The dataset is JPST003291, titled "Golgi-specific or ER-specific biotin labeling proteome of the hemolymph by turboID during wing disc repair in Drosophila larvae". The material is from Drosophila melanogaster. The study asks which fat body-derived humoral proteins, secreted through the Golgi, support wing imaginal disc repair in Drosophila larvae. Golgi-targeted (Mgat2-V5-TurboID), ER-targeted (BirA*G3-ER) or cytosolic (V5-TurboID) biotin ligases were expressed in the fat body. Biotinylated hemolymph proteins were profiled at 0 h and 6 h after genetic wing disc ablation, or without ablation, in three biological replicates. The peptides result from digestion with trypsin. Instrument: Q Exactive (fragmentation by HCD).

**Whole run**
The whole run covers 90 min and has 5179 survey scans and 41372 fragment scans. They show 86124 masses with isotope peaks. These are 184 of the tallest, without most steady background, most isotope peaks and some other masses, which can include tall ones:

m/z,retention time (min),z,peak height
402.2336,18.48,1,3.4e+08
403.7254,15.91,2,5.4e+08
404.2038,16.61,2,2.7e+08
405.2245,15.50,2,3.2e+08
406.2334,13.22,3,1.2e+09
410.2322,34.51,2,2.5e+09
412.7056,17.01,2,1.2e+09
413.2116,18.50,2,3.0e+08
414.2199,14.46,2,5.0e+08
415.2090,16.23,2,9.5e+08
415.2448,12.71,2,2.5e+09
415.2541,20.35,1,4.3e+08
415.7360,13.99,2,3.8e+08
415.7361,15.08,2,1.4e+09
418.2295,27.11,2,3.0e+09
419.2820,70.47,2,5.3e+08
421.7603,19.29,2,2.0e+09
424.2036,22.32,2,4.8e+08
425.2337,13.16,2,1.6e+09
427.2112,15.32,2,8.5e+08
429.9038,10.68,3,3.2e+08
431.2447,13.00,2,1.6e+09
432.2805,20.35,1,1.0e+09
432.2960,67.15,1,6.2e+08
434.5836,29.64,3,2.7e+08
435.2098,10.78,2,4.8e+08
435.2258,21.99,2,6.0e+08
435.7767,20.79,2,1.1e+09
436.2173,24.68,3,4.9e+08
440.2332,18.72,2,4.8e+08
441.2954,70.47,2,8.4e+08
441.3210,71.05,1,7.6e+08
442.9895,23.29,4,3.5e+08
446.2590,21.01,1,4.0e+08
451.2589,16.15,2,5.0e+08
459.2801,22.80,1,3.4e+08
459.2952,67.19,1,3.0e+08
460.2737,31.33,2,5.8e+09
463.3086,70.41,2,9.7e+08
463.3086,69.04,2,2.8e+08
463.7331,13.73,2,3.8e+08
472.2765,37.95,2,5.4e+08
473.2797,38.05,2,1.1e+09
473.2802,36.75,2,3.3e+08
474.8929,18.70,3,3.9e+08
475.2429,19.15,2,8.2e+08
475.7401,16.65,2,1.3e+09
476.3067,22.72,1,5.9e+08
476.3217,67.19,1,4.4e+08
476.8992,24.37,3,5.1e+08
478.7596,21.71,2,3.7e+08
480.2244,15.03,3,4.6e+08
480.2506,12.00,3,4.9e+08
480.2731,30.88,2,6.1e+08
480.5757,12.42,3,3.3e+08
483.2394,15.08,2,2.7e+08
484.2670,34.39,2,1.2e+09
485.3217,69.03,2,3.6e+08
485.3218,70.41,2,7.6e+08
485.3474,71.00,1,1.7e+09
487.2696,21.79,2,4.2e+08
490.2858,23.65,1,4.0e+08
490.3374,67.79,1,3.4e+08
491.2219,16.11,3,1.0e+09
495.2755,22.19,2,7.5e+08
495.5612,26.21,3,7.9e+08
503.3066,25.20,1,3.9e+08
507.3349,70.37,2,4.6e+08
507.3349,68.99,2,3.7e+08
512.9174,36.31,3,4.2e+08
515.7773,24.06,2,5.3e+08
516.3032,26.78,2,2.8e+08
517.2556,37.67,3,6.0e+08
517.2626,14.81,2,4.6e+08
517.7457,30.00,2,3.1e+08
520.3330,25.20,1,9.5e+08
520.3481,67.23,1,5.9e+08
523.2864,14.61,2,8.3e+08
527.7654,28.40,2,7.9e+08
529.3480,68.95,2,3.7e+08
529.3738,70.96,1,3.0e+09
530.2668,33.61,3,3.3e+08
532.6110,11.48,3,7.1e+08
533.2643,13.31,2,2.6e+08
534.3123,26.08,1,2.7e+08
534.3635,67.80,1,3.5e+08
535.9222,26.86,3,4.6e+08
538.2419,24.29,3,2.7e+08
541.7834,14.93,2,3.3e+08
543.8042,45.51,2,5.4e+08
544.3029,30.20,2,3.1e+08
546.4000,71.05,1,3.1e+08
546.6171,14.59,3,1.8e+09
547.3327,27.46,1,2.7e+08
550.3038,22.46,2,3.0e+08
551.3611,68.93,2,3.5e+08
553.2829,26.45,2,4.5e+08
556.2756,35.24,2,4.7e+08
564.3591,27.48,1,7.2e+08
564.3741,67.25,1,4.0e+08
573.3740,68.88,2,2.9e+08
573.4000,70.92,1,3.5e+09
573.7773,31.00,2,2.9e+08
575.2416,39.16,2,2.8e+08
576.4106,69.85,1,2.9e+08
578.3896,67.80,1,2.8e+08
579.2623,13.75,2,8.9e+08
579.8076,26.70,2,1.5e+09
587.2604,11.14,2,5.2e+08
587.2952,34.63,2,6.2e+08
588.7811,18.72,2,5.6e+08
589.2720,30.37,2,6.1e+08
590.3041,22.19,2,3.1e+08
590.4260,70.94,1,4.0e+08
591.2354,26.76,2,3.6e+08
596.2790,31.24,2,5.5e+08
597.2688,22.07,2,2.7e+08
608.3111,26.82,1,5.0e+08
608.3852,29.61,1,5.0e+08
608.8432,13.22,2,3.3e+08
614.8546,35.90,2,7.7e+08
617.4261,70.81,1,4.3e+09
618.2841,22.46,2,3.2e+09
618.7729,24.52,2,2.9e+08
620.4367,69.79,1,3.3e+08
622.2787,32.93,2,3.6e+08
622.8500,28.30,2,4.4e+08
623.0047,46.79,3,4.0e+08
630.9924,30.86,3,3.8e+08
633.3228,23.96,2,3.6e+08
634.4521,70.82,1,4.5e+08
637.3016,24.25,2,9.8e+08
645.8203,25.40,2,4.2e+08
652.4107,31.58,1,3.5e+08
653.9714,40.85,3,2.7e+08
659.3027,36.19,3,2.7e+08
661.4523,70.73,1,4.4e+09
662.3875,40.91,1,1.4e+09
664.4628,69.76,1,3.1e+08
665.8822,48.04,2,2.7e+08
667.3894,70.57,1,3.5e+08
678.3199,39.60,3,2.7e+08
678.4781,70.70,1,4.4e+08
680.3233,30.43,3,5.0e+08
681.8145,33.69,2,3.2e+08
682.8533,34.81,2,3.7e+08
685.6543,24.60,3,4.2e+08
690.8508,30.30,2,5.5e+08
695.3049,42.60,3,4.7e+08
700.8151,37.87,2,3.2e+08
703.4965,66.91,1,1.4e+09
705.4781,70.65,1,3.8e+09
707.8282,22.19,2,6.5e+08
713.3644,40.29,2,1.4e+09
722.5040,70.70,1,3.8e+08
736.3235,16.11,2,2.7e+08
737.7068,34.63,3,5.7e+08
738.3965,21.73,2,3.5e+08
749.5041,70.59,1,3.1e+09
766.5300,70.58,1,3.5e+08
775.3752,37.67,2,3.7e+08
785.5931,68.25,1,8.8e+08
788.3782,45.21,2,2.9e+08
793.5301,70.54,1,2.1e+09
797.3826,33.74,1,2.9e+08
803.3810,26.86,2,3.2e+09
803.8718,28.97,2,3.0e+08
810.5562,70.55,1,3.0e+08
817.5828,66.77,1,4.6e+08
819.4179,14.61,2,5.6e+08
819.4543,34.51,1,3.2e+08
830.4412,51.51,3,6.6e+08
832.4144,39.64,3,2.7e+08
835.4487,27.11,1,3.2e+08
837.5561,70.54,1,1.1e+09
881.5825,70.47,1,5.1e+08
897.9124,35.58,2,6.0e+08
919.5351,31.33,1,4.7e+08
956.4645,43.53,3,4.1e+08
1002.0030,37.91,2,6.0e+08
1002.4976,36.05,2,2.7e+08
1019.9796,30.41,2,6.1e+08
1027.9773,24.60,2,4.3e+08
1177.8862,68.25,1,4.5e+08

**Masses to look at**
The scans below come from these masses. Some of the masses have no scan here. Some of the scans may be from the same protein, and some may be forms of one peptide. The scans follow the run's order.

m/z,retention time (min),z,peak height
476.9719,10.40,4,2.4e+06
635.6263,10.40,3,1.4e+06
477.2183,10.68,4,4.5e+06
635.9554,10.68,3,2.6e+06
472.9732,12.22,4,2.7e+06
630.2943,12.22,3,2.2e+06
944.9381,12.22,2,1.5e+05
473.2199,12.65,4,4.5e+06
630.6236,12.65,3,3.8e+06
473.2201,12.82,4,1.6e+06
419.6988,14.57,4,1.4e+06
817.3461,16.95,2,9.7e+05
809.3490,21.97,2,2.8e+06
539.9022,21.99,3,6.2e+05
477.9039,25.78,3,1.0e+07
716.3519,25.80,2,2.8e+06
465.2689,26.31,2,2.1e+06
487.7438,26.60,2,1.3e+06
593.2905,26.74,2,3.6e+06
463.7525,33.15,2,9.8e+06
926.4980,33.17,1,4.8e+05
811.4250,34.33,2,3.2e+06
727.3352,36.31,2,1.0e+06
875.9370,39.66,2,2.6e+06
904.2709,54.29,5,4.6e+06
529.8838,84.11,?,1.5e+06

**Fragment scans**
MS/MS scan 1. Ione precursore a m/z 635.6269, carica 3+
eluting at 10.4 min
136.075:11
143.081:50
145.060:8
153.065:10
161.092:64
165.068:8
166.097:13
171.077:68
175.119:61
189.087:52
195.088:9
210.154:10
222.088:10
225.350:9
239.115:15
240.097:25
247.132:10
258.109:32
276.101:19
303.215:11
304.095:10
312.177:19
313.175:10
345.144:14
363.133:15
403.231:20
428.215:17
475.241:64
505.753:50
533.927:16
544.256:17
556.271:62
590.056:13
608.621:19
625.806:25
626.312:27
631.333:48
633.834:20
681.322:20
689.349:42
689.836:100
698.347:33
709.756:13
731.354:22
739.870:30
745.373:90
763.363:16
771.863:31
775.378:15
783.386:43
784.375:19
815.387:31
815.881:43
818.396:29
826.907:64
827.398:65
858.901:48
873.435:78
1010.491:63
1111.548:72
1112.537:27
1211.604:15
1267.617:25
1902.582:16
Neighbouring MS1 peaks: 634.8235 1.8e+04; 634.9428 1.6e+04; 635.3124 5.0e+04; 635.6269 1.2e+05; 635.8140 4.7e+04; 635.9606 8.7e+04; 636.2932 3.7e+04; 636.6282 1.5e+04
Putative peptide: STSSM(+15.99)QGVTHQNGVYHR
Match probability: 99%
From: Hemolectin, isoform A (Hml, Q9VU94)
Fragment ions: 136.075 = immonium Y, 161.092 = a2, 171.077 = b2-H2O, 175.119 = y1, 189.087 = b2, 239.115 = int. TH, 258.109 = b3-H2O, 276.101 = int. M(+15.99)Q, 312.177 = y2, 345.144 = b4-H2O, 363.133 = int. SM(+15.99)Q, 475.241 = y3, 505.753 = y8++, 556.271 = y9++, 625.806 = y11-NH3++, 626.312 = y11-NH3++ isotope, 631.333 = y5, 689.349 = y12-H2O++, 689.836 = y12-NH3++, 698.347 = y12++, 739.870 = y13-CH4SO++, 745.373 = y6, 763.363 = y13-NH3++, 771.863 = y13++, 783.386 = y14-CH4SO++, 815.387 = y14++, 815.881 = y14++ isotope, 858.901 = y15++, 873.435 = y7, 1010.491 = y8, 1111.548 = y9, 1267.617 = y11

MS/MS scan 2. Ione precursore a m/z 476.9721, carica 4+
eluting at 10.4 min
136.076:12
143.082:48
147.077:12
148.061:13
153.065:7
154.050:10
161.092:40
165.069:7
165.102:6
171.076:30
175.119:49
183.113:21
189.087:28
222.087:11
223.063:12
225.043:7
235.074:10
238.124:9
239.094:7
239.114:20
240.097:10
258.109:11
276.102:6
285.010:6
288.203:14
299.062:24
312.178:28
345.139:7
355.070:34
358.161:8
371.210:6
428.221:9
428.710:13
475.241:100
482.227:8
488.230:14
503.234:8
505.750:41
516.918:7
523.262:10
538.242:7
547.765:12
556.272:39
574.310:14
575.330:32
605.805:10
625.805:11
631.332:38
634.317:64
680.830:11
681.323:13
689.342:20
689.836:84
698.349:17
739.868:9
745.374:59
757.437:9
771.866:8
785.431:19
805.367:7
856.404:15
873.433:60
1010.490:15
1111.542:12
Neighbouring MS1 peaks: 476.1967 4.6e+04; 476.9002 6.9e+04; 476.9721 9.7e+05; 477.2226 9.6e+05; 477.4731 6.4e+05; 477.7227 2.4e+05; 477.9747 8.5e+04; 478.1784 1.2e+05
Same neutral mass as scan 1, in a different charge state and at about the same time. Recurring here: that scan's y6, y7, y8, y8++, y9, y9++, y12++ and y13++.
Putative peptide: STSSM(+15.99)QGVTHQNGVYHR
Match probability: 99%
From: Hemolectin, isoform A (Hml, Q9VU94)
Fragment ions: 136.076 = immonium Y, 161.092 = a2, 171.076 = b2-H2O, 175.119 = y1, 189.087 = b2, 235.074 = int. SM(+15.99), 238.124 = y3++, 239.114 = int. TH, 258.109 = b3-H2O, 276.102 = int. M(+15.99)Q, 312.178 = y2, 345.139 = b4-H2O, 428.710 = y7-NH3++, 475.241 = y3, 505.750 = y8++, 547.765 = y9-NH3++, 556.272 = y9++, 574.310 = y4, 605.805 = y10++, 625.805 = y11-NH3++, 631.332 = y5, 634.317 = y11++, 689.342 = y12-H2O++, 689.836 = y12-NH3++, 698.349 = y12++, 739.868 = y13-CH4SO++, 745.374 = y6, 771.866 = y13++, 856.404 = y7-NH3, 873.433 = y7, 1010.490 = y8, 1111.542 = y9

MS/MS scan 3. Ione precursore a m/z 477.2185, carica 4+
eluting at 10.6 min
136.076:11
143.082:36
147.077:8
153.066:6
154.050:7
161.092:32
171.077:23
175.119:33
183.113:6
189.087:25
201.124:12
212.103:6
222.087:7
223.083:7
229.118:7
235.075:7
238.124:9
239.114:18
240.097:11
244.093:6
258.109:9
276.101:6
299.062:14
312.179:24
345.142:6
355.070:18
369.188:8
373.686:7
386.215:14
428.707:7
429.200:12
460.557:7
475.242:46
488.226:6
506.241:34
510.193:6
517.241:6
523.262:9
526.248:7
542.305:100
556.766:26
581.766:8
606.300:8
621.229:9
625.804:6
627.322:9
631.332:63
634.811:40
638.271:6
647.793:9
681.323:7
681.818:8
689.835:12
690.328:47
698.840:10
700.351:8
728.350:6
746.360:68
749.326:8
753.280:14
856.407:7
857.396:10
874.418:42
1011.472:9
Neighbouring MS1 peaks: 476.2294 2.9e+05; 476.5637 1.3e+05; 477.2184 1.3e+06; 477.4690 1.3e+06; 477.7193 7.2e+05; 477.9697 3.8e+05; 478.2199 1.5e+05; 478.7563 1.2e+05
Relative to scan 2, the neutral mass is about 0.99 Da heavier. The peaks in common include scan 2's b2, y1, y2, y3, y3++ and y5. Shifted by that mass, divided by the ion's charge: scan 2's y6 to 746.360, y7 to 874.418, y8 to 1011.472, y8++ to 506.241, y9++ to 556.766.
Putative peptide: STSSM(+15.99)QGVTHQN(+0.98)GVYHR
Match probability: 99%
From: Hemolectin, isoform A (Hml, Q9VU94)
Fragment ions: 136.076 = immonium Y, 161.092 = a2, 171.077 = b2-H2O, 175.119 = y1, 183.113 = int. VT-H2O, 189.087 = b2, 201.124 = int. VT, 235.075 = int. SM(+15.99), 238.124 = y3++, 239.114 = int. TH, 244.093 = int. QN(+0.98), 258.109 = b3-H2O, 276.101 = int. M(+15.99)Q, 312.179 = y2, 345.142 = b4-H2O, 373.686 = y6++, 429.200 = y7-NH3++, 475.242 = y3, 506.241 = y8++, 556.766 = y9++, 606.300 = y10++, 625.804 = y11-H2O++, 631.332 = y5, 634.811 = y11++, 638.271 = b12++, 689.835 = y12-H2O++, 690.328 = y12-NH3++, 698.840 = y12++, 746.360 = y6, 857.396 = y7-NH3, 874.418 = y7, 1011.472 = y8

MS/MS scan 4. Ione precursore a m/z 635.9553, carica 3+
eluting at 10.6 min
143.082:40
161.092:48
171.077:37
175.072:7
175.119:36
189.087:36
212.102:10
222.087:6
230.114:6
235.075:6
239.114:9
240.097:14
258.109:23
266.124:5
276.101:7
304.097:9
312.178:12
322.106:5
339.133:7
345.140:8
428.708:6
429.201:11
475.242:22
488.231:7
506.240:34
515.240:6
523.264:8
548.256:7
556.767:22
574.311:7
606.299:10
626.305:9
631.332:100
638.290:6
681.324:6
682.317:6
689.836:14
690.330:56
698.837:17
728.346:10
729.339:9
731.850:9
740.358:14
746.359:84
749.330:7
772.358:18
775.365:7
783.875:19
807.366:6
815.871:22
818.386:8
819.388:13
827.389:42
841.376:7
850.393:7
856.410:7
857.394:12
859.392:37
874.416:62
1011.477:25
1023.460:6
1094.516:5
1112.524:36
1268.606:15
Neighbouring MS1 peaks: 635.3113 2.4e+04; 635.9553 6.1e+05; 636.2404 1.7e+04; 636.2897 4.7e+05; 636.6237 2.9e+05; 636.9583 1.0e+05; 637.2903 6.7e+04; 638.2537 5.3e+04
The same neutral mass as scan 3, at another charge and at about the same time. The peaks in common include scan 3's y5, y6, y7, y8, y8++, y9++, y10++ and y12++.
Putative peptide: STSSM(+15.99)QGVTHQN(+0.98)GVYHR
Match probability: 99%
From: Hemolectin, isoform A (Hml, Q9VU94)
Fragment ions: 161.092 = a2, 171.077 = b2-H2O, 175.072 = int. SS, 175.119 = y1, 189.087 = b2, 235.075 = int. SM(+15.99), 239.114 = int. TH, 258.109 = b3-H2O, 266.124 = int. HQ, 276.101 = int. M(+15.99)Q, 304.097 = int. SSM(+15.99)-H2O, 312.178 = y2, 322.106 = int. SSM(+15.99), 345.140 = b4-H2O, 429.201 = y7-NH3++, 475.242 = y3, 506.240 = y8++, 548.256 = y9-NH3++, 556.767 = y9++, 574.311 = y4, 606.299 = y10++, 631.332 = y5, 689.836 = y12-H2O++, 690.330 = y12-NH3++, 698.837 = y12++, 729.339 = y6-NH3, 740.358 = y13-CH4SO++, 746.359 = y6, 772.358 = y13++, 783.875 = y14-CH4SO++, 807.366 = y14-NH3++, 815.871 = y14++, 827.389 = y15-CH4SO++, 850.393 = y15-H2O++, 857.394 = y7-NH3, 859.392 = y15++, 874.416 = y7, 1011.477 = y8, 1094.516 = y9-H2O, 1112.524 = y9, 1268.606 = y11

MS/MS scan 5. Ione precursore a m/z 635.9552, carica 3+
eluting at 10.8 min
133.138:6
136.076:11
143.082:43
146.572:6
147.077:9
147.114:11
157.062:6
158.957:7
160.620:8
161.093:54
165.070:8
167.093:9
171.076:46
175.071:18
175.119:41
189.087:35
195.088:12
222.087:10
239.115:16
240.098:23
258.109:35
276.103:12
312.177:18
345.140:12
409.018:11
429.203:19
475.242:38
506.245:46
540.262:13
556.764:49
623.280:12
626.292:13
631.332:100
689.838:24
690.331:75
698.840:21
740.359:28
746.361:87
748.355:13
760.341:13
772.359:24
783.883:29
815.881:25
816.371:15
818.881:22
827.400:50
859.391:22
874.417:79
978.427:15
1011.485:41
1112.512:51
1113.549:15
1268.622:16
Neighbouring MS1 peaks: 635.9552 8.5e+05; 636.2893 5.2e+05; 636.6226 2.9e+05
Same precursor as scan 4 and at about the same time. The peaks in common include scan 4's y8++, y9, y9++, y11, y12++, y13++, y14++ and y15++.
Putative peptide: STSSM(+15.99)QGVTHQN(+0.98)GVYHR
Match probability: 99%
From: Hemolectin, isoform A (Hml, Q9VU94)
Fragment ions: 136.076 = immonium Y, 147.077 = int. SS-CO, 157.062 = int. SS-H2O, 161.093 = a2, 171.076 = b2-H2O, 175.071 = int. SS, 175.119 = y1, 189.087 = b2, 239.115 = int. TH, 258.109 = b3-H2O, 276.103 = int. M(+15.99)Q, 312.177 = y2, 345.140 = b4-H2O, 429.203 = y7-NH3++, 475.242 = y3, 506.245 = y8++, 556.764 = y9++, 626.292 = y11-NH3++, 631.332 = y5, 689.838 = y12-H2O++, 690.331 = y12-NH3++, 698.840 = y12++, 740.359 = y13-CH4SO++, 746.361 = y6, 772.359 = y13++, 815.881 = y14++, 859.391 = y15++, 874.417 = y7, 1011.485 = y8, 1112.512 = y9, 1268.622 = y11

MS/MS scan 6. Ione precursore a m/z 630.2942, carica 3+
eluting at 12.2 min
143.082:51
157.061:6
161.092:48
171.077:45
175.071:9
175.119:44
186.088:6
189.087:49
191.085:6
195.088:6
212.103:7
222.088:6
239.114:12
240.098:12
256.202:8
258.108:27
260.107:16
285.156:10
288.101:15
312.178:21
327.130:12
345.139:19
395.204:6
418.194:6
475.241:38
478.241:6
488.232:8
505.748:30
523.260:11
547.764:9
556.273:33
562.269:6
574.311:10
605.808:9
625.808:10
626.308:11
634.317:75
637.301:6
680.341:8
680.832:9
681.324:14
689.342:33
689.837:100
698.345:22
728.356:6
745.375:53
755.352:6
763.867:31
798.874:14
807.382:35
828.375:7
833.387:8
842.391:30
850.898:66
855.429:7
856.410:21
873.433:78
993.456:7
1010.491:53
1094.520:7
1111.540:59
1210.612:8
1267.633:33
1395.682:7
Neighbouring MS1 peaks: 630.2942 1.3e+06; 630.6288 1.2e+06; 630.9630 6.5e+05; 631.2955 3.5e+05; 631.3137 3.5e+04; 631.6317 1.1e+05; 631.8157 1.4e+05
Relative to scan 1, this peptide measures about 16.00 Da lighter. The peaks in common include scan 1's y6, y7, y8, y8++, y9, y9++, y11 and y12++. Shifted by that mass, divided by the ion's charge: that scan's y13++ to 763.867, y14++ to 807.382, y15++ to 850.898.
Putative peptide: STSSMQGVTHQNGVYHR
Match probability: 99%
From: Hemolectin, isoform A (Hml, Q9VU94)
Fragment ions: 157.061 = int. SS-H2O, 161.092 = a2, 171.077 = b2-H2O, 175.071 = int. SS, 175.119 = y1, 186.088 = int. QG, 189.087 = b2, 239.114 = int. TH, 258.108 = b3-H2O, 260.107 = int. MQ, 285.156 = int. QGV, 312.178 = y2, 345.139 = b4-H2O, 395.204 = int. GVTH, 475.241 = y3, 505.748 = y8++, 547.764 = y9-NH3++, 556.273 = y9++, 574.311 = y4, 605.808 = y10++, 625.808 = y11-NH3++, 626.308 = y11-NH3++ isotope, 634.317 = y11++, 689.342 = y12-H2O++, 689.837 = y12-NH3++, 698.345 = y12++, 745.375 = y6, 755.352 = y13-NH3++, 763.867 = y13++, 798.874 = y14-NH3++, 807.382 = y14++, 842.391 = y15-NH3++, 850.898 = y15++, 856.410 = y7-NH3, 873.433 = y7, 993.456 = y8-NH3, 1010.491 = y8, 1094.520 = y9-NH3, 1111.540 = y9, 1210.612 = y10, 1267.633 = y11, 1395.682 = y12

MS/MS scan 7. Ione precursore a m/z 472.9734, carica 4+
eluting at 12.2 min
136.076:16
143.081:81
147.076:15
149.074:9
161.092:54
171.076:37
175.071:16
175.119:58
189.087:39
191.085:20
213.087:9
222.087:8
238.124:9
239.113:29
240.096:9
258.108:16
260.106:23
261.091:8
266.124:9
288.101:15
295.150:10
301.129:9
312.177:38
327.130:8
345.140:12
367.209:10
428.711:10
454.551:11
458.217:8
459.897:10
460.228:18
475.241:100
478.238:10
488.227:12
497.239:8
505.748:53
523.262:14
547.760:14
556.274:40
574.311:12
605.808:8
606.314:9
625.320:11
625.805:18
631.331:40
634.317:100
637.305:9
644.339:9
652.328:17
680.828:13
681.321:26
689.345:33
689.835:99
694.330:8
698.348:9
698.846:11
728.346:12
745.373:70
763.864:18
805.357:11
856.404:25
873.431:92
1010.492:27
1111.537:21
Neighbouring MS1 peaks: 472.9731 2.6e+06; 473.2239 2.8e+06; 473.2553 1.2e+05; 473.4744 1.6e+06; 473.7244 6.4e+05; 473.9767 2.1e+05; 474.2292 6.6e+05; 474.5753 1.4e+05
The same neutral mass as scan 6, in a different charge state and at about the same time. Shared peaks include that scan's y8, y8++, y9, y9++, y10++, y11++, y12++ and y13++.
Putative peptide: STSSMQGVTHQNGVYHR
Match probability: 99%
From: Hemolectin, isoform A (Hml, Q9VU94)
Fragment ions: 136.076 = immonium Y, 147.076 = int. SS-CO, 161.092 = a2, 171.076 = b2-H2O, 175.071 = int. SS, 175.119 = y1, 189.087 = b2, 238.124 = y3++, 239.113 = int. TH, 258.108 = b3-H2O, 260.106 = int. MQ, 266.124 = int. HQ, 295.150 = y2-NH3, 301.129 = int. YH, 312.177 = y2, 345.140 = b4-H2O, 428.711 = y7-NH3++, 458.217 = y3-NH3, 475.241 = y3, 497.239 = y8-NH3++, 505.748 = y8++, 547.760 = y9-NH3++, 556.274 = y9++, 574.311 = y4, 605.808 = y10++, 606.314 = y10++ isotope, 625.805 = y11-NH3++, 631.331 = y5, 634.317 = y11++, 689.345 = y12-H2O++, 689.835 = y12-NH3++, 698.348 = y12++, 698.846 = y12++ isotope, 728.346 = y6-NH3, 745.373 = y6, 763.864 = y13++, 856.404 = y7-NH3, 873.431 = y7, 1010.492 = y8, 1111.537 = y9

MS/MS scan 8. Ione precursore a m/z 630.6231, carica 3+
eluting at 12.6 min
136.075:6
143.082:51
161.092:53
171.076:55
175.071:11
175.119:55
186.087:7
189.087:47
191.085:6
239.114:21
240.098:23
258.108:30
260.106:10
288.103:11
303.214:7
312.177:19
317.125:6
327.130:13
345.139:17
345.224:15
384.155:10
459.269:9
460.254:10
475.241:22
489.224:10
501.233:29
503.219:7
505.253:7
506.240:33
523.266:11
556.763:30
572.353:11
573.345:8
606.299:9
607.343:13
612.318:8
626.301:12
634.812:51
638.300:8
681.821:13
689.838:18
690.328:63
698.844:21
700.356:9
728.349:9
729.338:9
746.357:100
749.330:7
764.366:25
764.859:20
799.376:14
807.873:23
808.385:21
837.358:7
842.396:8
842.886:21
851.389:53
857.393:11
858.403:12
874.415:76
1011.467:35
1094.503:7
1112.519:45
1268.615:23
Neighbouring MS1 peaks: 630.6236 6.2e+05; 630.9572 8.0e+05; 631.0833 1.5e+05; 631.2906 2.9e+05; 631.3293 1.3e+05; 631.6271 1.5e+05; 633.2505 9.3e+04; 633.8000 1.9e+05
Compared with scan 7, the neutral mass is about 0.98 Da heavier. Shared peaks include that scan's b2, y1, y2 and y3. Moved by the same mass, divided by the ion's charge: that scan's y6 to 746.357, y7 to 874.415, y8 to 1011.467, y8++ to 506.240, y9 to 1112.519.
Putative peptide: STSSMQGVTHQN(+0.98)GVYHR
Match probability: 80%
From: Hemolectin, isoform A (Hml, Q9VU94), if the peptide is right
Fragment ions: 136.075 = immonium Y, 161.092 = a2, 171.076 = b2-H2O, 175.071 = int. SS, 175.119 = y1, 186.087 = int. QG, 189.087 = b2, 239.114 = int. TH, 258.108 = b3-H2O, 260.106 = int. MQ, 312.177 = y2, 317.125 = int. MQG, 345.139 = b4-H2O, 475.241 = y3, 506.240 = y8++, 556.763 = y9++, 606.299 = y10++, 626.301 = y11-NH3++, 634.812 = y11++, 689.838 = y12-H2O++, 690.328 = y12-NH3++, 698.844 = y12++, 746.357 = y6, 807.873 = y14++, 851.389 = y15++, 857.393 = y7-NH3, 858.403 = y7-NH3 isotope, 874.415 = y7, 1011.467 = y8, 1094.503 = y9-H2O, 1112.519 = y9, 1268.615 = y11

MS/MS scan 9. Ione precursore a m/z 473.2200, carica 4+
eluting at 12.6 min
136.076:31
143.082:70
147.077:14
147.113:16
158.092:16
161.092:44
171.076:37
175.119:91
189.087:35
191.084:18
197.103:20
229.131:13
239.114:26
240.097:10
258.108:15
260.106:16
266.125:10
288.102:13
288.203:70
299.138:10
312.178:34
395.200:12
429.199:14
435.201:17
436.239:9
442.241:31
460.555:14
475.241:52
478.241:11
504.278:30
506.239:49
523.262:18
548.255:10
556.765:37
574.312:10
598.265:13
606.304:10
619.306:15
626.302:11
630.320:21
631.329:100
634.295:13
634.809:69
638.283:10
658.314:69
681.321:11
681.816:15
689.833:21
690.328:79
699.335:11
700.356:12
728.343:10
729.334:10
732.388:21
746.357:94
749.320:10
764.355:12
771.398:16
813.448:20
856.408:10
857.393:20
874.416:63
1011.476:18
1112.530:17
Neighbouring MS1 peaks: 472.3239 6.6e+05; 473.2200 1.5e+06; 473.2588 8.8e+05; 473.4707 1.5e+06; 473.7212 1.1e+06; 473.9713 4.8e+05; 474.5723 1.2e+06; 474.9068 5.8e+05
Against scan 7, this peptide measures about 0.99 Da heavier. Shared peaks include that scan's b2, y1, y2, y3, y4 and y5. Shifted by that mass, divided by the ion's charge: that scan's y6 to 746.357, y7 to 874.416, y8 to 1011.476, y8++ to 506.239, y9 to 1112.530.
Putative peptide: STSSMQGVTHQN(+0.98)GVYHR
Match probability: 99%
From: Hemolectin, isoform A (Hml, Q9VU94)
Fragment ions: 136.076 = immonium Y, 158.092 = y1-NH3, 161.092 = a2, 171.076 = b2-H2O, 175.119 = y1, 189.087 = b2, 239.114 = int. TH, 258.108 = b3-H2O, 260.106 = int. MQ, 266.125 = int. HQ, 312.178 = y2, 395.200 = int. GVTH, 429.199 = y7-NH3++, 475.241 = y3, 506.239 = y8++, 548.255 = y9-NH3++, 556.765 = y9++, 574.312 = y4, 606.304 = y10++, 626.302 = y11-NH3++, 631.329 = y5, 634.809 = y11++, 689.833 = y12-H2O++, 690.328 = y12-NH3++, 729.334 = y6-NH3, 746.357 = y6, 764.355 = y13++, 857.393 = y7-NH3, 874.416 = y7, 1011.476 = y8, 1112.530 = y9

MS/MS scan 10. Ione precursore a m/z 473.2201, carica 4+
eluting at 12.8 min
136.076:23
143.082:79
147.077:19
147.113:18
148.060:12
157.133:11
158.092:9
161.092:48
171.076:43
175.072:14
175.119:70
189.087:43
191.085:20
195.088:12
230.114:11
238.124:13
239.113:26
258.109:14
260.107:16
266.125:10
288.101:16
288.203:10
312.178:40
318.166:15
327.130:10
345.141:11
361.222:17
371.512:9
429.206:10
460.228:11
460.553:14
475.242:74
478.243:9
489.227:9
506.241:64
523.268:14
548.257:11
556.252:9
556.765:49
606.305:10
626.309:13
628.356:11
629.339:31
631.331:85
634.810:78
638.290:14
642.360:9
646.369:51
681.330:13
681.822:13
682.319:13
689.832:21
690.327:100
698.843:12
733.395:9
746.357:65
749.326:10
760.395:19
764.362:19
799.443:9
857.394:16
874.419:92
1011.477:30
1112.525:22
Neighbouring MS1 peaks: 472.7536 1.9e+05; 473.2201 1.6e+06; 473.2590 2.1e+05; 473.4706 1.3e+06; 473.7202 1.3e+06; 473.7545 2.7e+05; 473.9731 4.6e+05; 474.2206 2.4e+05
Same precursor as scan 9 and at about the same time. Shared peaks include that scan's y7, y8, y8++, y9, y9++, y10++, y11++ and y13++.
Putative peptide: STSSMQGVTHQN(+0.98)GVYHR
Match probability: 99%
From: Hemolectin, isoform A (Hml, Q9VU94)
Fragment ions: 136.076 = immonium Y, 147.077 = int. SS-CO, 158.092 = y1-NH3, 161.092 = a2, 171.076 = b2-H2O, 175.072 = int. SS, 175.119 = y1, 189.087 = b2, 238.124 = y3++, 239.113 = int. TH, 258.109 = b3-H2O, 260.107 = int. MQ, 266.125 = int. HQ, 312.178 = y2, 345.141 = b4-H2O, 371.512 = y9+++, 475.242 = y3, 506.241 = y8++, 548.257 = y9-NH3++, 556.765 = y9++, 606.305 = y10++, 631.331 = y5, 634.810 = y11++, 689.832 = y12-H2O++, 690.327 = y12-NH3++, 698.843 = y12++, 746.357 = y6, 764.362 = y13++, 857.394 = y7-NH3, 874.419 = y7, 1011.477 = y8, 1112.525 = y9

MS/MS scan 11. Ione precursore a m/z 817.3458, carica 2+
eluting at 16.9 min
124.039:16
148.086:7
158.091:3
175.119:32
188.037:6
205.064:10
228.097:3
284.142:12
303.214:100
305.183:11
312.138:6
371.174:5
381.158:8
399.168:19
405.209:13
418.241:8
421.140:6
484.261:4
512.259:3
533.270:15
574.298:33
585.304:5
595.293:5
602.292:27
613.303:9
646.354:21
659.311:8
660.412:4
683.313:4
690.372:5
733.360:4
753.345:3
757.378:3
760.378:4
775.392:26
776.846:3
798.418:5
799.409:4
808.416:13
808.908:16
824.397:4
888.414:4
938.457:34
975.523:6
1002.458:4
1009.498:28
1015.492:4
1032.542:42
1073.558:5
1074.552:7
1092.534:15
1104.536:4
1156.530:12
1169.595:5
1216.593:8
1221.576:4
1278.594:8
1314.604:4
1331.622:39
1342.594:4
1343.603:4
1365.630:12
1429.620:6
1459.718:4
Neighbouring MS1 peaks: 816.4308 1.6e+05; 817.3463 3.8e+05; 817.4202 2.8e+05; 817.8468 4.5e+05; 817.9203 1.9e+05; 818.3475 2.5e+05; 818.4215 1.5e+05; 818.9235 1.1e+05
Putative peptide: GM(+15.99)SGEM(+15.99)AYELQTER
Match probability: 99%
From: Hemolectin, isoform A (Hml, Q9VU94)
Fragment ions: 158.091 = y1-NH3, 175.119 = y1, 205.064 = b2, 228.097 = b3-CH4SO, 405.209 = y3, 421.140 = int. M(+15.99)SGE, 533.270 = y4, 646.354 = y5, 757.378 = y6-H2O, 775.392 = y6, 938.457 = y7, 1009.498 = y8, 1092.534 = y9-CH4SO, 1156.530 = y9, 1221.576 = y10-CH4SO, 1278.594 = y11-CH4SO, 1342.594 = y11, 1343.603 = y11 isotope, 1365.630 = y12-CH4SO, 1429.620 = y12

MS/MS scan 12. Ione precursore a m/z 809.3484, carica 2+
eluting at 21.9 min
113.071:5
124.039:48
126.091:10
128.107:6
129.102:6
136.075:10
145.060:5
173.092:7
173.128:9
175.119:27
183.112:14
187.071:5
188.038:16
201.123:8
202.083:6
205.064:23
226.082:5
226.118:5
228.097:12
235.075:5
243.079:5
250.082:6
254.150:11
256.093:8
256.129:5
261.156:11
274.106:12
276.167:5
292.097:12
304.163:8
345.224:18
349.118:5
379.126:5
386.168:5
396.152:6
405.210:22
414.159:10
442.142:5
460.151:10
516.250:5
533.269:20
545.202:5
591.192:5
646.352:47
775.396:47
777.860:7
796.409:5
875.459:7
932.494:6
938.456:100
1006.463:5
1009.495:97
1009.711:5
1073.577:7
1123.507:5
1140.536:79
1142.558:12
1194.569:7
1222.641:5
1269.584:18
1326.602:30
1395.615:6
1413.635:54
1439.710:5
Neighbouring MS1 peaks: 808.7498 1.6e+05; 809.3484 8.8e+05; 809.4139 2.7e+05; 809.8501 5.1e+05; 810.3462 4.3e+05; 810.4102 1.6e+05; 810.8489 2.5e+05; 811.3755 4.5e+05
Compared with scan 11, the neutral mass is about 15.99 Da lighter. Recurring here: that scan's b2, y1, y3, y4, y5, y6, y7 and y8. Shifted by that mass: scan 11's y9 to 1140.536, y11 to 1326.602, y12 to 1413.635.
Putative peptide: GM(+15.99)SGEMAYELQTER
Match probability: 99%
From: Hemolectin, isoform A (Hml, Q9VU94)
Fragment ions: 136.075 = immonium Y, 145.060 = int. SG, 175.119 = y1, 187.071 = int. GE, 205.064 = b2, 228.097 = b3-CH4SO, 235.075 = int. M(+15.99)S, 292.097 = b3, 304.163 = y2, 349.118 = b4, 405.210 = y3, 460.151 = b5-H2O, 533.269 = y4, 545.202 = b6-CH4SO, 591.192 = b6-H2O, 646.352 = y5, 775.396 = y6, 938.456 = y7, 1009.495 = y8, 1123.507 = y9-NH3, 1140.536 = y9, 1269.584 = y10, 1326.602 = y11, 1395.615 = y12-H2O, 1413.635 = y12

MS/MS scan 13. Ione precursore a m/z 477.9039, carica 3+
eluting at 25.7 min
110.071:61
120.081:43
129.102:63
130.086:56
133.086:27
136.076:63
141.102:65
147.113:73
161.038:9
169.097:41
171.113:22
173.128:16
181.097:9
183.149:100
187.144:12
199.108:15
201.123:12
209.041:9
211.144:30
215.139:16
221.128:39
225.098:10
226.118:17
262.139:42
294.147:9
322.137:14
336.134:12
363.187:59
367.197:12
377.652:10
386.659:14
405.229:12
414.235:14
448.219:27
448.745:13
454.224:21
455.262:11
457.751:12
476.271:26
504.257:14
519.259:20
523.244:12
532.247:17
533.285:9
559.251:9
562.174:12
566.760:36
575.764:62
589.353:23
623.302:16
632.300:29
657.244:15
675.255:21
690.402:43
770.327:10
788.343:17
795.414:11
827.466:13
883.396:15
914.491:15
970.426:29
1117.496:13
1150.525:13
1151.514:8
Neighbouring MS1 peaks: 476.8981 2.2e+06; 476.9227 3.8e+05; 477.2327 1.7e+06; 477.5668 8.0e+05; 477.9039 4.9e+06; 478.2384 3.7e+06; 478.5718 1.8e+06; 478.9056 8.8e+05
Putative peptide: APLSC[+45.9877]SHTLITDK
Match probability: 90%
From: Hemolectin, isoform A (Hml, Q9VU94)
Fragment ions: 110.071 = immonium H, 129.102 = y1-H2O, 130.086 = y1-NH3, 141.102 = a2, 147.113 = y1, 169.097 = b2, 173.128 = int. LS-CO, 187.144 = int. TL-CO, 201.123 = int. LS, 215.139 = int. TL, 225.098 = int. SH, 262.139 = y2, 363.187 = y3, 405.229 = y7-H2O++, 414.235 = y7++, 448.745 = y8-H2O++, 454.224 = y12+++, 457.751 = y8++, 476.271 = y4, 523.244 = y9-H2O++, 532.247 = y9++, 566.760 = y10-H2O++, 575.764 = y10++, 589.353 = y5, 623.302 = y11-H2O++, 632.300 = y11++, 690.402 = y6, 827.466 = y7, 914.491 = y8, 1150.525 = y10
Apparently also in the isolation window: IPTFSSYEHGYK [z=3] - 211.144 = b2, 367.197 = y3, 504.257 = y4, 883.396 = y7, 970.426 = y8, 1117.496 = y9

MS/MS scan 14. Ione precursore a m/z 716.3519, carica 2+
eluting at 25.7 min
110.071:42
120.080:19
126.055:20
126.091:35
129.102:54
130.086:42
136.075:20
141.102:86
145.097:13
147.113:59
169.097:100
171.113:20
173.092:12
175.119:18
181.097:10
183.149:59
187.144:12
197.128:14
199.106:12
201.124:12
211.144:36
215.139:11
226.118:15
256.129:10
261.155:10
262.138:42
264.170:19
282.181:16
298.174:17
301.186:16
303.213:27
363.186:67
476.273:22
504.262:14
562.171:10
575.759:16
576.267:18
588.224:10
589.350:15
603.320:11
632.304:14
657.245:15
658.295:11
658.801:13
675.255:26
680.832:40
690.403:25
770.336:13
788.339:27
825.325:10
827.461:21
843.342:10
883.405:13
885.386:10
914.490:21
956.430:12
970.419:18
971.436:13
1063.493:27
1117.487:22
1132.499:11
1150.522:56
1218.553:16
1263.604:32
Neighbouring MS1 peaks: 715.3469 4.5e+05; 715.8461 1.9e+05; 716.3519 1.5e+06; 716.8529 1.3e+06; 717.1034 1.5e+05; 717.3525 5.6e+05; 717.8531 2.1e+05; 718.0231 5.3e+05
Same neutral mass as scan 13, at another charge and at about the same time. Shared peaks include scan 13's y4, y5, y6, y7, y8, y10, y10++ and y11++.
Putative peptide: APLSC[+45.9877]SHTLITDK
Match probability: 90%
From: Hemolectin, isoform A (Hml, Q9VU94)
Fragment ions: 110.071 = immonium H, 129.102 = y1-H2O, 130.086 = y1-NH3, 141.102 = a2, 147.113 = y1, 169.097 = b2, 183.149 = int. PL-CO, 187.144 = int. TL-CO, 197.128 = int. TL-H2O, 201.124 = int. LS, 211.144 = int. PL, 215.139 = int. TL, 262.138 = y2, 264.170 = b3-H2O, 282.181 = b3, 298.174 = int. PLS, 363.186 = y3, 476.273 = y4, 575.759 = y10++, 589.350 = y5, 632.304 = y11++, 680.832 = y12++, 690.403 = y6, 827.461 = y7, 843.342 = b8, 914.490 = y8, 956.430 = b9, 1063.493 = y9, 1132.499 = y10-H2O, 1150.522 = y10, 1263.604 = y11

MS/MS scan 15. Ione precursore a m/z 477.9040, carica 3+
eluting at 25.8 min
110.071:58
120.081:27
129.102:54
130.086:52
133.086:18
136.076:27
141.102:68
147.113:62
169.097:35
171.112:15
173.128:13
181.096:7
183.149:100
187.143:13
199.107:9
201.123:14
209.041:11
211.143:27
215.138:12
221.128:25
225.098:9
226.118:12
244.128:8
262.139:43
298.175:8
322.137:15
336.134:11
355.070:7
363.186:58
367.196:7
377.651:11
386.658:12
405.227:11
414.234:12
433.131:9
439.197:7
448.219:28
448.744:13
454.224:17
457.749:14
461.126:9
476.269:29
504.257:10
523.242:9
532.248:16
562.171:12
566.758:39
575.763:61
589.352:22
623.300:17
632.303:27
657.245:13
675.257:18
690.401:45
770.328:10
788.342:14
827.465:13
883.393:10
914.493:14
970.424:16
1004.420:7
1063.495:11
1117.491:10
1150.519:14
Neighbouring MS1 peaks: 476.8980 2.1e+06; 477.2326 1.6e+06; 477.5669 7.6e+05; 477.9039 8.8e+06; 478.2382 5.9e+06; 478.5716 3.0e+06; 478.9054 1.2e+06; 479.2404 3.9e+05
Same precursor as scan 13 and at about the same time. Shared peaks include scan 13's y7++, y8, y8++, y9++, y10, y10++, y11++ and y12+++.
Putative peptide: APLSC[+45.9877]SHTLITDK
Match probability: 90%
From: Hemolectin, isoform A (Hml, Q9VU94)
Fragment ions: 110.071 = immonium H, 129.102 = y1-H2O, 130.086 = y1-NH3, 141.102 = a2, 147.113 = y1, 169.097 = b2, 173.128 = int. LS-CO, 187.143 = int. TL-CO, 201.123 = int. LS, 215.138 = int. TL, 225.098 = int. SH, 244.128 = y2-H2O, 262.139 = y2, 298.175 = int. PLS, 363.186 = y3, 405.227 = y7-H2O++, 414.234 = y7++, 448.744 = y8-H2O++, 454.224 = y12+++, 457.749 = y8++, 461.126 = int. SC[+45.9877]SH, 476.269 = y4, 523.242 = y9-H2O++, 532.248 = y9++, 566.758 = y10-H2O++, 575.763 = y10++, 589.352 = y5, 623.300 = y11-H2O++, 632.303 = y11++, 690.401 = y6, 827.465 = y7, 914.493 = y8, 1063.495 = y9, 1150.519 = y10
Apparently also in the isolation window: IPTFSSYEHGYK [z=3] - 211.143 = b2, 367.196 = y3, 504.257 = y4, 883.393 = y7, 970.424 = y8, 1117.491 = y9

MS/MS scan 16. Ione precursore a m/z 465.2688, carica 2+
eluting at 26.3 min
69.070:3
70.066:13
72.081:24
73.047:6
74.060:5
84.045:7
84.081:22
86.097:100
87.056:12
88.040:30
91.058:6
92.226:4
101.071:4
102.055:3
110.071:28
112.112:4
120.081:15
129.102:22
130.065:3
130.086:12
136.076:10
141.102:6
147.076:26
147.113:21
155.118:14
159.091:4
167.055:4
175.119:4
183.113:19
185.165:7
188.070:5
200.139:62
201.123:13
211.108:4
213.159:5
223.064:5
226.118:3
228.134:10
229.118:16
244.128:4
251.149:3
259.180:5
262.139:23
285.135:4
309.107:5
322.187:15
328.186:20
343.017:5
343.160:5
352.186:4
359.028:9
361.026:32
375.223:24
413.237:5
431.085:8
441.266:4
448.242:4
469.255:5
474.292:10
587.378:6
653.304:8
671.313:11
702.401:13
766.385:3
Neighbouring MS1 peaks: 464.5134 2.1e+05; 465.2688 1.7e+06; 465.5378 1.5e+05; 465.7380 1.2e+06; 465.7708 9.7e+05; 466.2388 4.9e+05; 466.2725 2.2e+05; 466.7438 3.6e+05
Putative peptide: NLDIVIDK
Match probability: 99%
From: Hemolectin, isoform A (Hml, Q9VU94)
Fragment ions: 72.081 = immonium V, 84.081 = immonium K-NH3, 86.097 = immonium L/I, 87.056 = a1, 88.040 = immonium D, 129.102 = y1-H2O, 130.086 = y1-NH3, 147.113 = y1, 185.165 = int. IV-CO, 200.139 = a2, 201.123 = int. LD-CO, 211.108 = b2-NH3, 213.159 = int. IV, 228.134 = b2, 229.118 = int. LD, 244.128 = y2-H2O, 262.139 = y2, 328.186 = int. DIV, 343.160 = b3, 375.223 = y3, 474.292 = y4, 587.378 = y5, 702.401 = y6

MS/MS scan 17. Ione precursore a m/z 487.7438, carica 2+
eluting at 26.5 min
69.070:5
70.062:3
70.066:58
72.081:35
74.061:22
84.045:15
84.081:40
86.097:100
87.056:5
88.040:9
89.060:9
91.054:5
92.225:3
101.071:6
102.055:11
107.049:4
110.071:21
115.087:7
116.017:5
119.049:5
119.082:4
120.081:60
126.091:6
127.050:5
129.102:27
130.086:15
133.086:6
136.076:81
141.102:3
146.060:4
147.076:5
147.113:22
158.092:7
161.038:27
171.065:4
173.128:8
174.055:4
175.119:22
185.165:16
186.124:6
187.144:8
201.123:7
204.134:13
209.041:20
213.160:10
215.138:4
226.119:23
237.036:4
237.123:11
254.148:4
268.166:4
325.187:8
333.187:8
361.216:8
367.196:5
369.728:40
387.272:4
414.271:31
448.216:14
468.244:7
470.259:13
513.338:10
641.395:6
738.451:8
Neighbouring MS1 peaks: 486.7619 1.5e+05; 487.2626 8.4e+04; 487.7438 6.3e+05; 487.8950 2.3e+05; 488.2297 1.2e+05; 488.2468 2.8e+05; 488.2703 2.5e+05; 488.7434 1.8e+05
Putative peptide: SC[+45.9877]PQVPGLK
Match probability: 70%
From: Hemolectin, isoform A (Hml, Q9VU94), if the peptide is right
Fragment ions: 70.066 = immonium P, 72.081 = immonium V, 84.045 = immonium Q-NH3, 84.081 = immonium K-NH3, 86.097 = immonium L/I, 101.071 = immonium Q, 129.102 = y1-H2O, 130.086 = y1-NH3, 147.113 = y1, 209.041 = a2, 237.036 = b2, 254.148 = int. VPG, 268.166 = int. PGL, 325.187 = int. PQV, 361.216 = y7-NH3++, 369.728 = y7++, 414.271 = y4, 513.338 = y5, 641.395 = y6, 738.451 = y7

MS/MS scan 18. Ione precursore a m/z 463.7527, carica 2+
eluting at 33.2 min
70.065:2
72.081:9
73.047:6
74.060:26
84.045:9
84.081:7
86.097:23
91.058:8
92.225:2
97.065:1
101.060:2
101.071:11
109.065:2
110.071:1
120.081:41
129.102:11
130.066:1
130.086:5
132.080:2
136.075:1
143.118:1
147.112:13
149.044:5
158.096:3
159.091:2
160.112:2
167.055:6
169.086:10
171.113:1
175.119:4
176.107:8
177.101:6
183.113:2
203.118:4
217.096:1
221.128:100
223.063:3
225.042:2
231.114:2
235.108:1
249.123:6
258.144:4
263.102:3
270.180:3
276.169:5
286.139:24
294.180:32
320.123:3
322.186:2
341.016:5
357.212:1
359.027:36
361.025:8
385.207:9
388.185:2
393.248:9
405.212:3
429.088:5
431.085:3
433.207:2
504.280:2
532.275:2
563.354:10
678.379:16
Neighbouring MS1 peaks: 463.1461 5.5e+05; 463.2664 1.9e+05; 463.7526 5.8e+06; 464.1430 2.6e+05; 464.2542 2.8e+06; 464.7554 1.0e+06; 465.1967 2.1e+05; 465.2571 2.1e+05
Putative peptide: TFDGLVFK
Match probability: 99%
From: Hemolectin, isoform A (Hml, Q9VU94)
Fragment ions: 72.081 = immonium V, 74.060 = a1, 84.081 = immonium K-NH3, 86.097 = immonium L/I, 120.081 = immonium F, 129.102 = y1-H2O, 130.086 = y1-NH3, 143.118 = int. GL-CO, 147.112 = y1, 171.113 = int. GL, 221.128 = a2, 231.114 = b2-H2O, 235.108 = int. FD-CO, 249.123 = b2, 263.102 = int. FD, 270.180 = int. GLV, 276.169 = y2-H2O, 286.139 = int. DGL, 294.180 = y2, 320.123 = int. FDG, 385.207 = int. DGLV, 393.248 = y3, 433.207 = int. FDGL, 563.354 = y5, 678.379 = y6

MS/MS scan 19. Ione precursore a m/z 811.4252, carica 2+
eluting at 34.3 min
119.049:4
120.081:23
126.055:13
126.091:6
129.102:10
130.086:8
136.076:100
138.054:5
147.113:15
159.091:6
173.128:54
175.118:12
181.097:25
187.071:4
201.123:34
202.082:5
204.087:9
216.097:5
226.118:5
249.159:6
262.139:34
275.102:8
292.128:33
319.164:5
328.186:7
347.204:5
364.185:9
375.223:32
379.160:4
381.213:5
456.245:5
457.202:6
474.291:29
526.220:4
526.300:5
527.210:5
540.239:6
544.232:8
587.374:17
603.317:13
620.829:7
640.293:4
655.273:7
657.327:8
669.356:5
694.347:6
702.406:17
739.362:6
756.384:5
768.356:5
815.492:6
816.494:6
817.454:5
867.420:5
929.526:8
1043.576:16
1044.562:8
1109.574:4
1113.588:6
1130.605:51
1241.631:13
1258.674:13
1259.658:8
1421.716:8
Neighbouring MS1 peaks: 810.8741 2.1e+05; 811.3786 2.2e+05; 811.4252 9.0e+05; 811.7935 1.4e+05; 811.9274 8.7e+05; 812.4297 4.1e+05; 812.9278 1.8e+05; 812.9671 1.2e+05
Against scan 16, the neutral mass is about 692.31 Da heavier. Recurring here: that scan's y1, y2, y3, y4, y5 and y6.
Putative peptide: SLYQSNNLDIVIDK
Match probability: 99%
From: Hemolectin, isoform A (Hml, Q9VU94)
Fragment ions: 129.102 = y1-H2O, 130.086 = y1-NH3, 136.076 = immonium Y, 147.113 = y1, 173.128 = a2, 201.123 = b2, 202.082 = int. SN, 216.097 = int. QS, 262.139 = y2, 292.128 = int. YQ, 328.186 = int. DIV, 364.185 = b3, 375.223 = y3, 379.160 = int. YQS, 456.245 = int. NLDI, 457.202 = int. NNLD, 474.291 = y4, 587.374 = y5, 620.829 = y11-H2O++, 702.406 = y6, 815.492 = y7, 816.494 = y7 isotope, 929.526 = y8, 1043.576 = y9, 1113.588 = y10-NH3, 1130.605 = y10, 1241.631 = y11-NH3, 1258.674 = y11, 1421.716 = y12

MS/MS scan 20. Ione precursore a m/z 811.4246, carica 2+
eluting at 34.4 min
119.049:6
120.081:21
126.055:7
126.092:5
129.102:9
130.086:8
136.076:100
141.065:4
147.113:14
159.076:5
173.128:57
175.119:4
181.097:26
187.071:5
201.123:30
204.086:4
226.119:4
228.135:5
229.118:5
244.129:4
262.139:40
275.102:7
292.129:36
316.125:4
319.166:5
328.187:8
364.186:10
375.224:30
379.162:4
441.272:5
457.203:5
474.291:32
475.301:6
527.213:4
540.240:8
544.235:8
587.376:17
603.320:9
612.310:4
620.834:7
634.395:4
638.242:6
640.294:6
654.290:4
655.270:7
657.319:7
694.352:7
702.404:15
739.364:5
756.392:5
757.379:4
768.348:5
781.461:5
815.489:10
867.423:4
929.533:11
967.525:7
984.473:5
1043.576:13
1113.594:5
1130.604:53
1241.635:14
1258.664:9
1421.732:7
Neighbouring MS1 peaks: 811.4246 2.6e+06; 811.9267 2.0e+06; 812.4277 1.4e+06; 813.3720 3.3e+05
Same precursor as scan 19 and at about the same time. The peaks in common include scan 19's y5, y6, y7, y8, y9, y10, y11 and y12.
Putative peptide: SLYQSNNLDIVIDK
Match probability: 99%
From: Hemolectin, isoform A (Hml, Q9VU94)
Fragment ions: 129.102 = y1-H2O, 130.086 = y1-NH3, 136.076 = immonium Y, 147.113 = y1, 173.128 = a2, 201.123 = b2, 228.135 = int. NL, 229.118 = int. LD, 244.129 = y2-H2O, 262.139 = y2, 292.129 = int. YQ, 316.125 = int. SNN, 328.187 = int. DIV, 364.186 = b3, 375.224 = y3, 379.162 = int. YQS, 441.272 = int. LDIV, 457.203 = int. NNLD, 474.291 = y4, 587.376 = y5, 620.834 = y11-H2O++, 702.404 = y6, 815.489 = y7, 929.533 = y8, 1043.576 = y9, 1130.604 = y10, 1241.635 = y11-NH3, 1258.664 = y11, 1421.732 = y12

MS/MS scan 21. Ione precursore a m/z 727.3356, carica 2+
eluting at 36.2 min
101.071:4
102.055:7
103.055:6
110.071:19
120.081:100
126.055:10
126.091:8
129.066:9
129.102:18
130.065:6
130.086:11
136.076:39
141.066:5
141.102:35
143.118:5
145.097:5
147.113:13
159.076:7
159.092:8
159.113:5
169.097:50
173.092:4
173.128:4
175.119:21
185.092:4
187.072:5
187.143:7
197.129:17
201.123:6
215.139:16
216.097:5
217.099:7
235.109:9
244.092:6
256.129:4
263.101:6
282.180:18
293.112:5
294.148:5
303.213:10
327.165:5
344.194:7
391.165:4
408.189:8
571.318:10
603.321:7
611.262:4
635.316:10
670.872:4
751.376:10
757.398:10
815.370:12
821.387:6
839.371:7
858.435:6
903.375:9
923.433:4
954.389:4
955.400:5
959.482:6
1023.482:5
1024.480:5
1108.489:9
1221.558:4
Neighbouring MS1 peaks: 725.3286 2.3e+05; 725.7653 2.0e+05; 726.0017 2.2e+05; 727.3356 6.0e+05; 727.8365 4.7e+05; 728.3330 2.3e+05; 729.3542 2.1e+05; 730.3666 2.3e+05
Putative peptide: PALC[+45.9877]TTWGGINM[+15.9949]K
Match probability: 90%
From: Hemolectin, isoform A (Hml, Q9VU94)
Fragment ions: 129.102 = y1-H2O, 130.086 = y1-NH3, 141.102 = a2, 147.113 = y1, 159.092 = immonium W, 169.097 = b2, 282.180 = b3, 294.148 = y2, 344.194 = y3-CH4SO, 391.165 = y3-NH3, 408.189 = y3, 571.318 = y6-CH4SO, 635.316 = y6, 757.398 = y7-CH4SO, 821.387 = y7, 1023.482 = y9, 1024.480 = y9 isotope, 1108.489 = y10-CH4SO

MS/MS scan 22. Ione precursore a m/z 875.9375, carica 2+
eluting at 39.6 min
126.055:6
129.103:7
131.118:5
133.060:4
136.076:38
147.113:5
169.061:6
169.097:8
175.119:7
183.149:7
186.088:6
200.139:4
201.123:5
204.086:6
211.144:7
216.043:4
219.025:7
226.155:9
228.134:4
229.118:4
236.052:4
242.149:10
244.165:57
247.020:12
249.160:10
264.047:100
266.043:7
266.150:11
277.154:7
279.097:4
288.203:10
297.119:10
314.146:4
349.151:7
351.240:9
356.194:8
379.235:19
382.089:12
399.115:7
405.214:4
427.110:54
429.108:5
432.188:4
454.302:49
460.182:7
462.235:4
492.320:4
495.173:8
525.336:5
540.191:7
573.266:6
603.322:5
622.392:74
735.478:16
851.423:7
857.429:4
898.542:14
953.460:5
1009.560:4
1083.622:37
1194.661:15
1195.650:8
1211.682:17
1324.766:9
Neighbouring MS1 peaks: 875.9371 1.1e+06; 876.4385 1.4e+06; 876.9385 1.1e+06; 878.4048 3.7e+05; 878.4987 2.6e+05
Putative peptide: C[+45.9877]NYLQGQYLPAPLPK
Match probability: 90%
From: Hemolectin, isoform A (Hml, Q9VU94)
Fragment ions: 129.103 = y1-H2O, 136.076 = immonium Y, 147.113 = y1, 169.097 = int. PA, 183.149 = int. LP-CO, 186.088 = int. QG, 211.144 = int. LP, 226.155 = y2-H2O, 236.052 = a2, 242.149 = int. LQ, 244.165 = y2, 247.020 = b2-NH3, 249.160 = int. YL-CO, 264.047 = b2, 266.150 = int. PAP, 277.154 = int. YL, 314.146 = int. QGQ, 349.151 = int. GQY, 379.235 = int. LPAP, 399.115 = a3, 405.214 = int. YLQ, 427.110 = b3, 454.302 = y4, 462.235 = int. YLQG, 525.336 = y5, 540.191 = b4, 622.392 = y6, 735.478 = y7, 898.542 = y8, 1009.560 = y9-NH3, 1083.622 = y10, 1194.661 = y11-NH3, 1211.682 = y11, 1324.766 = y12

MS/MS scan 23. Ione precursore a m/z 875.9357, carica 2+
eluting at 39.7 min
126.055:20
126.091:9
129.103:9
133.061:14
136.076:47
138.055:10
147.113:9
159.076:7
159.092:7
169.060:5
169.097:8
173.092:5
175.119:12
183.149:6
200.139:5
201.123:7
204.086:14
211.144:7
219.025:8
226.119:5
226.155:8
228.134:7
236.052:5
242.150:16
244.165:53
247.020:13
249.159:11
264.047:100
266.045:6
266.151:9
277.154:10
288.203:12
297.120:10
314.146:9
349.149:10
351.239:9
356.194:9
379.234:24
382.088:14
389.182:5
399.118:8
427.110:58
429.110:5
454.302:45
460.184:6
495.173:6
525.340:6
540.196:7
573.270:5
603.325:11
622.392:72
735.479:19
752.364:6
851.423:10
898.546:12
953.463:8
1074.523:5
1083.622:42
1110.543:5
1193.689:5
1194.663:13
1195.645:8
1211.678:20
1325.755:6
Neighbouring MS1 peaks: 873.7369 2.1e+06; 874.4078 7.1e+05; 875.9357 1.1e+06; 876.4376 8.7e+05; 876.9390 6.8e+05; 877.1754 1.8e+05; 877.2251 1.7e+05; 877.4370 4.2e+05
The same precursor as scan 22 and at about the same time. Shared peaks include scan 22's y2, y4, y5, y6, y7, y8, y10 and y11.
Putative peptide: C[+45.9877]NYLQGQYLPAPLPK
Match probability: 90%
From: Hemolectin, isoform A (Hml, Q9VU94)
Fragment ions: 129.103 = y1-H2O, 136.076 = immonium Y, 147.113 = y1, 169.097 = int. PA, 183.149 = int. LP-CO, 211.144 = int. LP, 226.155 = y2-H2O, 236.052 = a2, 242.150 = int. LQ, 244.165 = y2, 247.020 = b2-NH3, 249.159 = int. YL-CO, 264.047 = b2, 266.151 = int. PAP, 277.154 = int. YL, 314.146 = int. QGQ, 349.149 = int. GQY, 379.234 = int. LPAP, 399.118 = a3, 427.110 = b3, 454.302 = y4, 525.340 = y5, 540.196 = b4, 622.392 = y6, 735.479 = y7, 898.546 = y8, 1083.622 = y10, 1194.663 = y11-NH3, 1211.678 = y11

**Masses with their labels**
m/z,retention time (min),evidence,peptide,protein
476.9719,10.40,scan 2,STSSM(+15.99)QGVTHQNGVYHR,Hml
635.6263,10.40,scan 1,STSSM(+15.99)QGVTHQNGVYHR,Hml
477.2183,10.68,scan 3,STSSM(+15.99)QGVTHQN(+0.98)GVYHR,Hml
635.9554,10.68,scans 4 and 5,STSSM(+15.99)QGVTHQN(+0.98)GVYHR,Hml
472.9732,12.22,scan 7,STSSMQGVTHQNGVYHR,Hml
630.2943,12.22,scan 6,STSSMQGVTHQNGVYHR,Hml
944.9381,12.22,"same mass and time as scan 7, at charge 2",STSSMQGVTHQNGVYHR,Hml
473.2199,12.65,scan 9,STSSMQGVTHQN(+0.98)GVYHR,Hml
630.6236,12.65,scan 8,STSSMQGVTHQN(+0.98)GVYHR (uncertain),"Hml, if the peptide is right"
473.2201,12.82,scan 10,STSSMQGVTHQN(+0.98)GVYHR,Hml
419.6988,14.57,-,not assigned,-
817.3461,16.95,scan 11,GM(+15.99)SGEM(+15.99)AYELQTER,Hml
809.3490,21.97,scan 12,GM(+15.99)SGEMAYELQTER,Hml
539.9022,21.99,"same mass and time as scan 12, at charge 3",GM(+15.99)SGEMAYELQTER,Hml
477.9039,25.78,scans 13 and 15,APLSC[+45.9877]SHTLITDK,Hml
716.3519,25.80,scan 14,APLSC[+45.9877]SHTLITDK,Hml
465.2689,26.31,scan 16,NLDIVIDK,Hml
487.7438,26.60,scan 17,SC[+45.9877]PQVPGLK (uncertain),"Hml, if the peptide is right"
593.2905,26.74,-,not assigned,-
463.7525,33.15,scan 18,TFDGLVFK,Hml
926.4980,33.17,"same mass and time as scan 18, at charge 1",TFDGLVFK,Hml
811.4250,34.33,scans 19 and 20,SLYQSNNLDIVIDK,Hml
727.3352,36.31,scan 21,PALC[+45.9877]TTWGGINM[+15.9949]K,Hml
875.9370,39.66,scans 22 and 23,C[+45.9877]NYLQGQYLPAPLPK,Hml
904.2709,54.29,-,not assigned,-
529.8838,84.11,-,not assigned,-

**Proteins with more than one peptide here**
- Scans 1, 2, 3, 4, 5, 6, 7, 9, 10, 11, 12, 13, 14, 15, 16, 18, 19, 20, 21, 22 and 23: 8 peptides of Hemolectin, isoform A (Hml, Q9VU94). These scans cover residues 377-391, 402-432, 465-478 and 482-515 of its 3843 residues. Scans 8 and 17 may belong here too.